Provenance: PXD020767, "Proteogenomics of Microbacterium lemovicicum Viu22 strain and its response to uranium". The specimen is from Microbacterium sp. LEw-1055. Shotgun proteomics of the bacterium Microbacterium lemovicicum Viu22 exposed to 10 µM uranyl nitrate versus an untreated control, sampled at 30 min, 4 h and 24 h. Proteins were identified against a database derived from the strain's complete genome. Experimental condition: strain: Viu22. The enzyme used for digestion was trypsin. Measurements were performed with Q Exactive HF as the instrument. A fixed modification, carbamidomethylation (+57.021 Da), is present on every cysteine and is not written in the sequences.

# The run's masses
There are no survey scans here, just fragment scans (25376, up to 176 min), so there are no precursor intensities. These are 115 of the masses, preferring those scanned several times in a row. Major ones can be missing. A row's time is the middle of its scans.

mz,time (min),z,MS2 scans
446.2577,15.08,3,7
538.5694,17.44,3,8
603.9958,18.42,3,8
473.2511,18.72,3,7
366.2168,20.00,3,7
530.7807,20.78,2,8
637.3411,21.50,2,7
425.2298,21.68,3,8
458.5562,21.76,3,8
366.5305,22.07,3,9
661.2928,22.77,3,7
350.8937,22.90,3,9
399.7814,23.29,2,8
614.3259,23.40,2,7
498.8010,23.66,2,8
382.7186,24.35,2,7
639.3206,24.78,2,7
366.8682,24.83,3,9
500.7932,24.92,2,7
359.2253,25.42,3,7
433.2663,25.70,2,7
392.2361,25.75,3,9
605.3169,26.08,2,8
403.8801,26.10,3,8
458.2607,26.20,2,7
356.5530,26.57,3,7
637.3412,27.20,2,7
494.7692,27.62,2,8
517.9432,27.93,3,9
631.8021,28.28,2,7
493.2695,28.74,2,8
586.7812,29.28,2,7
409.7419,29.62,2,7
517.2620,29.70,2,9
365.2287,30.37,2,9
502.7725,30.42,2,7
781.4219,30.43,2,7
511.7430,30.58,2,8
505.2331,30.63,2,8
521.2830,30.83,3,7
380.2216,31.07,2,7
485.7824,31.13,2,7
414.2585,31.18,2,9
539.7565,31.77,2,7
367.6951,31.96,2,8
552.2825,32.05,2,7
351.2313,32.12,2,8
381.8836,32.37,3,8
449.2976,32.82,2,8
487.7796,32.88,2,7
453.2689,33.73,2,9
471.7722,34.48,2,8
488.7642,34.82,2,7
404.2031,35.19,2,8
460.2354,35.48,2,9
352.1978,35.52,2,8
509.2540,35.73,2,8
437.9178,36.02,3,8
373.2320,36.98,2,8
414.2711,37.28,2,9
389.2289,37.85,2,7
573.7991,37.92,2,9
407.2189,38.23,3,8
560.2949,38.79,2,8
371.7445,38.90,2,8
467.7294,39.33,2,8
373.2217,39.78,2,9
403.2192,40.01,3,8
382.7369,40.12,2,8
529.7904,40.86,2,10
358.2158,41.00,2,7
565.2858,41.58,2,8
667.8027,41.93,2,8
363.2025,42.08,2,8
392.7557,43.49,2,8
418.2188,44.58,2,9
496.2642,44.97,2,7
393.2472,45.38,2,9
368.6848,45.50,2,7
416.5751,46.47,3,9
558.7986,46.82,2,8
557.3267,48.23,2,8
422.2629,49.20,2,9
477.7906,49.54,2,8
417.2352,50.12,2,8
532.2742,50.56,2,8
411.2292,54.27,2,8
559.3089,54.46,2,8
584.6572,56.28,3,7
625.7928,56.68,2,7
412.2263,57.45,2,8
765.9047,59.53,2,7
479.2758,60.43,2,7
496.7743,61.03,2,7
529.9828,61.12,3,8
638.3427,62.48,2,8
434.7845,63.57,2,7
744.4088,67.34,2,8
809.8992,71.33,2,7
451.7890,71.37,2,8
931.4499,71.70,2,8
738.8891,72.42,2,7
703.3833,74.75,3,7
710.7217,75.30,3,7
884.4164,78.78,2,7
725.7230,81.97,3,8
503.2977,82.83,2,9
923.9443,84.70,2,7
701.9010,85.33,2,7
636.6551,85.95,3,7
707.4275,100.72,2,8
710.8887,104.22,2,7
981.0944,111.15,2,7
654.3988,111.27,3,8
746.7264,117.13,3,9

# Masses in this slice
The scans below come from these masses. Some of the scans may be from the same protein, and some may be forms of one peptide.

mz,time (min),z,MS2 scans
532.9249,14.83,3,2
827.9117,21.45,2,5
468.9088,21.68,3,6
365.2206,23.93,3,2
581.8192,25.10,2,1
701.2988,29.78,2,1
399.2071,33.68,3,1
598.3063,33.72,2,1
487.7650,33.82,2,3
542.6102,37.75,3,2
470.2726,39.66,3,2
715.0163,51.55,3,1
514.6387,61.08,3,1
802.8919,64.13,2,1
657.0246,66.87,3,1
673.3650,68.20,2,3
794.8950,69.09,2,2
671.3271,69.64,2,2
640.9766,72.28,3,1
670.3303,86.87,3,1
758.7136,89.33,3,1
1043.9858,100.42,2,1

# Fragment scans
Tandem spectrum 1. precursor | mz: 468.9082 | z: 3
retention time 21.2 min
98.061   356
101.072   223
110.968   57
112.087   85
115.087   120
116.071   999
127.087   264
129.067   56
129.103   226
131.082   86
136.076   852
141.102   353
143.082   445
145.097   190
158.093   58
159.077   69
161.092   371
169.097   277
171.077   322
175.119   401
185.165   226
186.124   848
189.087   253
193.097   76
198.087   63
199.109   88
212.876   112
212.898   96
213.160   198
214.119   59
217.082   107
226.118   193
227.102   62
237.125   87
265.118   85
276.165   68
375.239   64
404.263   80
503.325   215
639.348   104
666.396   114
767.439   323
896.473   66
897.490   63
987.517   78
Proposed sequence: STAGTGYTYVTRK
Certainty: 0.99
From: Large ribosomal subunit protein bL33 (rpmG, A0A147F100, Microbacterium testaceum)
Annotation: {"112.087": "immonium R-NH3", "129.103": "y1-H2O", "136.076": "immonium Y", "161.092": "a2", "171.077": "b2-H2O", "189.087": "b2", "404.263": "y3", "503.325": "y4", "666.396": "y5", "767.439": "y6", "987.517": "y8"}

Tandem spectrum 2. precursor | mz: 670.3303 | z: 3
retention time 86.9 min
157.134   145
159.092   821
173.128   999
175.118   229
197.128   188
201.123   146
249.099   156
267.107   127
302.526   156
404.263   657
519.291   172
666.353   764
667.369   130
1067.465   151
Proposed sequence: SLWEHLDADYIFDKTR
Certainty: 0.90
Annotation: {"159.092": "immonium W", "173.128": "a2", "175.118": "y1", "201.123": "b2", "249.099": "internal EH-H2O", "267.107": "internal EH", "404.263": "y3", "519.291": "y4", "666.353": "y5", "1067.465": "b9"}

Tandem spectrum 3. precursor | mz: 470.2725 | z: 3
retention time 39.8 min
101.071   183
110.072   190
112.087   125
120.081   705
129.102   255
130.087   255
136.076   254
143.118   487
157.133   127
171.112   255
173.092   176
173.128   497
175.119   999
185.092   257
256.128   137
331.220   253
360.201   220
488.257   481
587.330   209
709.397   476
Proposed sequence: AERLPAALVQGQR
Certainty: 0.90
Annotation: {"101.071": "immonium Q", "112.087": "immonium R-NH3", "173.092": "a2", "175.119": "y1", "360.201": "y3", "488.257": "y4", "587.330": "y5", "709.397": "b7"}

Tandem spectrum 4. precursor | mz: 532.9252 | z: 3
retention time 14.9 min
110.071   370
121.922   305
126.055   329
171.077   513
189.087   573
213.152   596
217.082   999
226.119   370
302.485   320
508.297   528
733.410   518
Proposed sequence: SETATSAESPQPHVR
Certainty: 0.60
Annotation: {"110.071": "immonium H", "189.087": "a2", "217.082": "b2", "226.119": "internal PQ", "508.297": "y4", "733.410": "y6"}

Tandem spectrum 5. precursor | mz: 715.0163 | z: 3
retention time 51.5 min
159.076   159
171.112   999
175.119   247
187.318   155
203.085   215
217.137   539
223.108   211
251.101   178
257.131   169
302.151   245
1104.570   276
Proposed sequence: VAMLSYSTGESGSGADVEKVR
Certainty: 0.60
Annotation: {"159.076": "internal TG", "171.112": "b2", "175.119": "y1", "203.085": "internal AM", "223.108": "internal SY-CO", "251.101": "internal SY", "302.151": "b3", "1104.570": "y11"}

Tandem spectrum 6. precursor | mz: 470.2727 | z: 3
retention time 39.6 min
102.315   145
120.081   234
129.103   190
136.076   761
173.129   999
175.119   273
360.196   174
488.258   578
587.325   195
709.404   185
Same precursor as scan 3 and at about the same time. Shared peaks include scan 3's b7, y1, y3, y4 and y5.
Proposed sequence: AERLPAALVQGQR
Certainty: 0.90
Annotation: {"175.119": "y1", "360.196": "y3", "488.258": "y4", "587.325": "y5", "709.404": "b7"}

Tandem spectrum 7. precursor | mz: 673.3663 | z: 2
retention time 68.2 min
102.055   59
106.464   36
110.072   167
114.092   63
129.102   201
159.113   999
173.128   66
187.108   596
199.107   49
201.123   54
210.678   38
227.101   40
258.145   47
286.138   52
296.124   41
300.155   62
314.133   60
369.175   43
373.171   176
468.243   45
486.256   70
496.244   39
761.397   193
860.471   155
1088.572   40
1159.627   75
Proposed sequence: SVADIVSPESLTK
Certainty: 0.90
From: Fe-S cluster assembly protein HesB (DC432_03260, A0A2T7WVX9, Microbacterium testaceum)
Annotation: {"102.055": "immonium E", "129.102": "y1-H2O", "159.113": "a2", "173.128": "internal SL-CO", "187.108": "b2", "199.107": "internal PE-CO", "201.123": "internal SL", "227.101": "internal PE", "258.145": "b3", "286.138": "internal VAD", "296.124": "internal SPE-H2O", "300.155": "internal ADI", "314.133": "internal SPE", "373.171": "b4", "468.243": "b5-H2O", "486.256": "b5", "761.397": "y7", "860.471": "y8", "1159.627": "y11"}

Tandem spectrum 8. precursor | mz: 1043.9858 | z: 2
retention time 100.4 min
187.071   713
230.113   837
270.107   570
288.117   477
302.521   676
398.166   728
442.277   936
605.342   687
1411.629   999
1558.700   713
Proposed sequence: DATQIFGGNGFMNEYPVAR
Certainty: 0.90
Annotation: {"187.071": "b2", "230.113": "internal TQ", "270.107": "b3-H2O", "288.117": "b3", "398.166": "b4-H2O", "442.277": "y4", "605.342": "y5", "1411.629": "y13", "1558.700": "y14"}

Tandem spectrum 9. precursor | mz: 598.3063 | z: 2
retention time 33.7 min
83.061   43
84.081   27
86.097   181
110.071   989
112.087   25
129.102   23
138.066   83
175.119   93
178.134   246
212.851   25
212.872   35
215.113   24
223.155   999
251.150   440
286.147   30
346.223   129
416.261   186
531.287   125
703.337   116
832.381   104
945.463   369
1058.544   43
Proposed sequence: HILEGDDIAGR
Certainty: 0.99
Annotation: {"86.097": "immonium L/I", "110.071": "immonium H", "112.087": "immonium R-NH3", "175.119": "y1", "215.113": "y2-NH3", "223.155": "a2", "251.150": "b2", "286.147": "y3-NH3", "346.223": "b3-H2O", "416.261": "y4", "531.287": "y5", "703.337": "y7", "832.381": "y8", "945.463": "y9", "1058.544": "y10"}

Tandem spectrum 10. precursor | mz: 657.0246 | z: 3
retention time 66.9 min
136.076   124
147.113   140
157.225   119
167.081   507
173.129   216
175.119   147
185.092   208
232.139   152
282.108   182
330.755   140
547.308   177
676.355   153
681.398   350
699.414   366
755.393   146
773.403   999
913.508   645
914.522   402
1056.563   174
Proposed sequence: RGLSLATVDPSVPEGTELK
Certainty: 0.90
Annotation: {"147.113": "y1", "167.081": "internal PS-H2O", "185.092": "internal PS", "547.308": "y5", "676.355": "y6", "681.398": "b7-H2O", "699.414": "b7", "755.393": "y7-H2O", "773.403": "y7", "913.508": "b9", "1056.563": "y10"}

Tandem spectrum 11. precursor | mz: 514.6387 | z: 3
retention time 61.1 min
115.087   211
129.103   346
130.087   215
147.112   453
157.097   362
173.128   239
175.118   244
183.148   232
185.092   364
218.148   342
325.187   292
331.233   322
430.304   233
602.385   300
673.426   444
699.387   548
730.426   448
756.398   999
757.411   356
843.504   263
Proposed sequence: LNRVTDGIAATVLAK
Certainty: 0.99
Annotation: {"129.103": "y1-H2O", "130.087": "y1-NH3", "147.112": "y1", "218.148": "y2", "331.233": "y3", "430.304": "y4", "602.385": "y6", "673.426": "y7", "699.387": "b6", "756.398": "b7"}

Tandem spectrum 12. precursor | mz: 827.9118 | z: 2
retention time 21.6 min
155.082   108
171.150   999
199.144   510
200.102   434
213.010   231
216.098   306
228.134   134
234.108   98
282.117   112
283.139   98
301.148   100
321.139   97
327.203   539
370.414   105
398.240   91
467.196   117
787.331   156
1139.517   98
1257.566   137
Proposed sequence: VVQATQQLGSHGQSQS
Certainty: 0.90
Annotation: {"171.150": "a2", "199.144": "b2", "200.102": "internal QA", "216.098": "y2-H2O", "228.134": "internal VQ", "234.108": "y2", "282.117": "internal GSH", "283.139": "internal QAT-H2O", "301.148": "internal QAT", "321.139": "y3", "327.203": "b3", "398.240": "b4", "787.331": "y8"}

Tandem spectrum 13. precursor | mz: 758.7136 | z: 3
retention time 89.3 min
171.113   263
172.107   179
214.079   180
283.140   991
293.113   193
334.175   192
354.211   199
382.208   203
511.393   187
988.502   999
Proposed sequence: AVYEPGQVVEVDPTSMHLFR
Certainty: 0.60
Annotation: {"171.113": "b2", "283.140": "internal PGQ", "293.113": "internal YE", "334.175": "b3", "382.208": "internal PGQV", "988.502": "y8"}

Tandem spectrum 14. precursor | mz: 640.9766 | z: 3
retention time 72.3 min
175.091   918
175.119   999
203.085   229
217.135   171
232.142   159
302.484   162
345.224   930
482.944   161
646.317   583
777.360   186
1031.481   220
Proposed sequence: AMEESDRVLLMGEDIGR
Certainty: 0.90
Annotation: {"175.091": "a2", "175.119": "y1", "203.085": "b2", "232.142": "y2", "345.224": "y3", "646.317": "y6", "777.360": "y7", "1031.481": "b9"}

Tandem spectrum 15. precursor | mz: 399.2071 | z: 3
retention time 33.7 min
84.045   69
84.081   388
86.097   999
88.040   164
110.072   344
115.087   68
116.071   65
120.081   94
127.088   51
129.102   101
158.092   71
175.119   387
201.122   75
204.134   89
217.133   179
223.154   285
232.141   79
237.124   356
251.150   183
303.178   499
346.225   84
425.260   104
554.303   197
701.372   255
Proposed sequence: HILEGDDIAGR
Certainty: 0.90
Annotation: {"84.045": "immonium E-H2O", "86.097": "immonium L/I", "88.040": "immonium D", "110.072": "immonium H", "158.092": "y1-NH3", "175.119": "y1", "223.154": "a2", "232.141": "y2", "251.150": "b2", "303.178": "y3", "346.225": "b3-H2O"}

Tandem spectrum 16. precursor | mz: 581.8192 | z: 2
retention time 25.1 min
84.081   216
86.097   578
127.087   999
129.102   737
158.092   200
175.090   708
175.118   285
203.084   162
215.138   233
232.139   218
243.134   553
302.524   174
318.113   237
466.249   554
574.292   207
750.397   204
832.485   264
Proposed sequence: LEAVNAVPHGR
Certainty: 0.99
Annotation: {"86.097": "immonium L/I", "158.092": "y1-NH3", "175.118": "y1", "215.138": "a2", "232.139": "y2", "243.134": "b2", "466.249": "y4", "750.397": "y7"}

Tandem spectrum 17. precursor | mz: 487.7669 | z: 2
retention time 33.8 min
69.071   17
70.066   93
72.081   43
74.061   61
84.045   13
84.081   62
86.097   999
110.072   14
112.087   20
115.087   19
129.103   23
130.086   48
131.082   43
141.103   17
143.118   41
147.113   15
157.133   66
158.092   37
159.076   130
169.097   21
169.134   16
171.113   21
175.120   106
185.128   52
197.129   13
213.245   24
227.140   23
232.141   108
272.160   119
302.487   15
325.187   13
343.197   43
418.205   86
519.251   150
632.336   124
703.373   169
Proposed sequence: TGIALTGEGR
Certainty: 0.99
From: Leucine--tRNA ligase (leuS, A0A4Y4B777, Microbacterium maritypicum)
Annotation: {"74.061": "a1", "84.045": "immonium E-H2O", "86.097": "immonium L/I", "112.087": "immonium R-NH3", "131.082": "a2", "143.118": "internal GI-CO", "157.133": "internal IA-CO", "158.092": "y1-NH3", "159.076": "b2", "171.113": "internal GI", "175.120": "y1", "185.128": "internal IA", "232.141": "y2", "272.160": "b3", "325.187": "b4-H2O", "343.197": "b4", "418.205": "y4", "519.251": "y5", "632.336": "y6", "703.373": "y7"}

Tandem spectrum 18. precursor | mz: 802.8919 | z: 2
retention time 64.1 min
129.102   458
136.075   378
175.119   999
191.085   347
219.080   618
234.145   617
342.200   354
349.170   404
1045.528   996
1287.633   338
Proposed sequence: M[Oxidation]AGNGIGPGVCILDSK
Certainty: 0.90
Annotation: {"129.102": "y1-H2O", "191.085": "a2", "219.080": "b2", "234.145": "y2", "342.200": "internal ILD", "349.170": "y3", "1045.528": "y10"}

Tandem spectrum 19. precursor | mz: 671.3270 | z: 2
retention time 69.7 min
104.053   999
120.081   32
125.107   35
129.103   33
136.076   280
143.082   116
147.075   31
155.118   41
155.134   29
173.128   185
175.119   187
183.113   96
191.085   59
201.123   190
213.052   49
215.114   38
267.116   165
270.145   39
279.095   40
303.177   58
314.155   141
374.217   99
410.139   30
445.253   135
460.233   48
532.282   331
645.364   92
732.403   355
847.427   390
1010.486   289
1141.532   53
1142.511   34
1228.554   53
Proposed sequence: LSMYDSLSAAAGR
Certainty: 0.99
Annotation: {"104.053": "immonium M", "136.076": "immonium Y", "143.082": "internal AA", "173.128": "a2", "175.119": "y1", "183.113": "b2-H2O", "201.123": "b2", "215.114": "y2-NH3", "279.095": "internal YD", "303.177": "y3", "314.155": "b3-H2O", "374.217": "y4", "410.139": "internal MYD", "445.253": "y5", "532.282": "y6", "645.364": "y7", "732.403": "y8", "847.427": "y9", "1010.486": "y10", "1141.532": "y11", "1228.554": "y12"}

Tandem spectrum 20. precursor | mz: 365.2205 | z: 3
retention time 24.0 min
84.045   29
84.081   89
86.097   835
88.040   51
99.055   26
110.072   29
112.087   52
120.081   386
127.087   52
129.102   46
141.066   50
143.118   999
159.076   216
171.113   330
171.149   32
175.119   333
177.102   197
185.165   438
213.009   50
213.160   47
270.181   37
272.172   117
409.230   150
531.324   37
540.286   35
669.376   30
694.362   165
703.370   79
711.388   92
Proposed sequence: AVVLGPERPR
Certainty: 0.98
From: F420-0--gamma-glutamyl ligase (RSA3_13130, A0A147F5J5, Microbacterium testaceum)
Annotation: {"84.045": "immonium E-H2O", "86.097": "immonium L/I", "112.087": "immonium R-NH3", "143.118": "a2", "171.113": "b2", "175.119": "y1", "185.165": "internal VL-CO", "213.160": "internal VL", "270.181": "b3", "272.172": "y2", "540.286": "y4-NH3", "694.362": "y6-NH3", "711.388": "y6"}

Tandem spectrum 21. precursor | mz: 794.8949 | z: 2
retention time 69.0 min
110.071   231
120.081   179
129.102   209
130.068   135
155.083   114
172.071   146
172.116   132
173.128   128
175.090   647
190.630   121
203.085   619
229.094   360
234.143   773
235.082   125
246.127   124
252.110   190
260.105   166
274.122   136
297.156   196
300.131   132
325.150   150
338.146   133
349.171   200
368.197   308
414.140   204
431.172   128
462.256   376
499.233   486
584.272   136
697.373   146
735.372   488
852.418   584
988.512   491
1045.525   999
Compared with scan 18, this peptide measures about 15.99 Da lighter. The peaks in common include scan 18's y2, y3 and y10. Shifted by that mass: that scan's b2 to 203.085.
Proposed sequence: MAGNGIGPGVCILDSK
Certainty: 0.99
Annotation: {"129.102": "y1-H2O", "155.083": "internal GP", "172.071": "internal GN", "175.090": "a2", "203.085": "b2", "229.094": "internal GNG", "234.143": "y2", "246.127": "internal CI-CO", "260.105": "b3", "274.122": "internal CI", "300.131": "internal AGNG", "349.171": "y3", "414.140": "b5-NH3", "431.172": "b5", "462.256": "y4", "735.372": "y6", "988.512": "y9", "1045.525": "y10"}

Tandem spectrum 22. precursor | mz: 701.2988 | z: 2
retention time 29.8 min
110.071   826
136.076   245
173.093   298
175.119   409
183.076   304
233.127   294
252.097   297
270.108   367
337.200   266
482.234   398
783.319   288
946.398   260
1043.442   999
Proposed sequence: EASAPYGEDGSYR
Certainty: 0.90
From: Fe-S cluster assembly protein HesB (DC432_03260, A0A2T7WVX9, Microbacterium testaceum)
Annotation: {"136.076": "immonium Y", "173.093": "a2", "175.119": "y1", "183.076": "b2-H2O", "270.108": "b3-H2O", "482.234": "y4", "783.319": "y7", "946.398": "y8", "1043.442": "y9"}

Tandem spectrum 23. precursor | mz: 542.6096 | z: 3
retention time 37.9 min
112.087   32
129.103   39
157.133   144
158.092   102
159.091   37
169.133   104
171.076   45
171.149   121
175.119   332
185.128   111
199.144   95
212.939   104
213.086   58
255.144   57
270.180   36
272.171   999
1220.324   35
Proposed sequence: LATSPVSEQTGAPDPR
Certainty: 0.60
Annotation: {"112.087": "immonium R-NH3", "157.133": "a2", "158.092": "y1-NH3", "175.119": "y1", "185.128": "b2", "213.086": "internal PD", "255.144": "y2-NH3", "272.171": "y2"}

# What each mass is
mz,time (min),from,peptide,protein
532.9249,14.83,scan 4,SETATSAESPQPHVR (uncertain),-
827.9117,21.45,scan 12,VVQATQQLGSHGQSQS,-
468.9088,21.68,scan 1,STAGTGYTYVTRK,rpmG
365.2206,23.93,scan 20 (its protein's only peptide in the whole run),AVVLGPERPR,F420-0--gamma-glutamyl ligase (A0A147F5J5) (rests on one peptide)
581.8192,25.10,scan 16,LEAVNAVPHGR,-
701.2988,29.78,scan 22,EASAPYGEDGSYR,Fe-S cluster assembly protein HesB (A0A2T7WVX9)
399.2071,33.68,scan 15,HILEGDDIAGR,-
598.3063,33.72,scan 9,HILEGDDIAGR,-
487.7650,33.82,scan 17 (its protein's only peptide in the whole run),TGIALTGEGR,leuS (rests on one peptide)
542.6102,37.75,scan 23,LATSPVSEQTGAPDPR (uncertain),-
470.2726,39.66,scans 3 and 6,AERLPAALVQGQR,-
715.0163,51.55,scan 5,VAMLSYSTGESGSGADVEKVR (uncertain),-
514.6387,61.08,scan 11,LNRVTDGIAATVLAK,-
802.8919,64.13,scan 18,M[Oxidation]AGNGIGPGVCILDSK,-
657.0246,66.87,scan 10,RGLSLATVDPSVPEGTELK,-
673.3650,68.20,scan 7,SVADIVSPESLTK,Fe-S cluster assembly protein HesB (A0A2T7WVX9)
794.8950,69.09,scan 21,MAGNGIGPGVCILDSK,-
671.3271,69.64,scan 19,LSMYDSLSAAAGR,-
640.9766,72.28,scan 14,AMEESDRVLLMGEDIGR,-
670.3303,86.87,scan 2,SLWEHLDADYIFDKTR,-
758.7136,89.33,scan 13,AVYEPGQVVEVDPTSMHLFR (uncertain),-
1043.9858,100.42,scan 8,DATQIFGGNGFMNEYPVAR,-

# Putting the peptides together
- Scans 7 and 22: 2 peptides of Fe-S cluster assembly protein HesB (DC432_03260, A0A2T7WVX9, Microbacterium testaceum). These scans cover residues 149-174 of its 190 residues.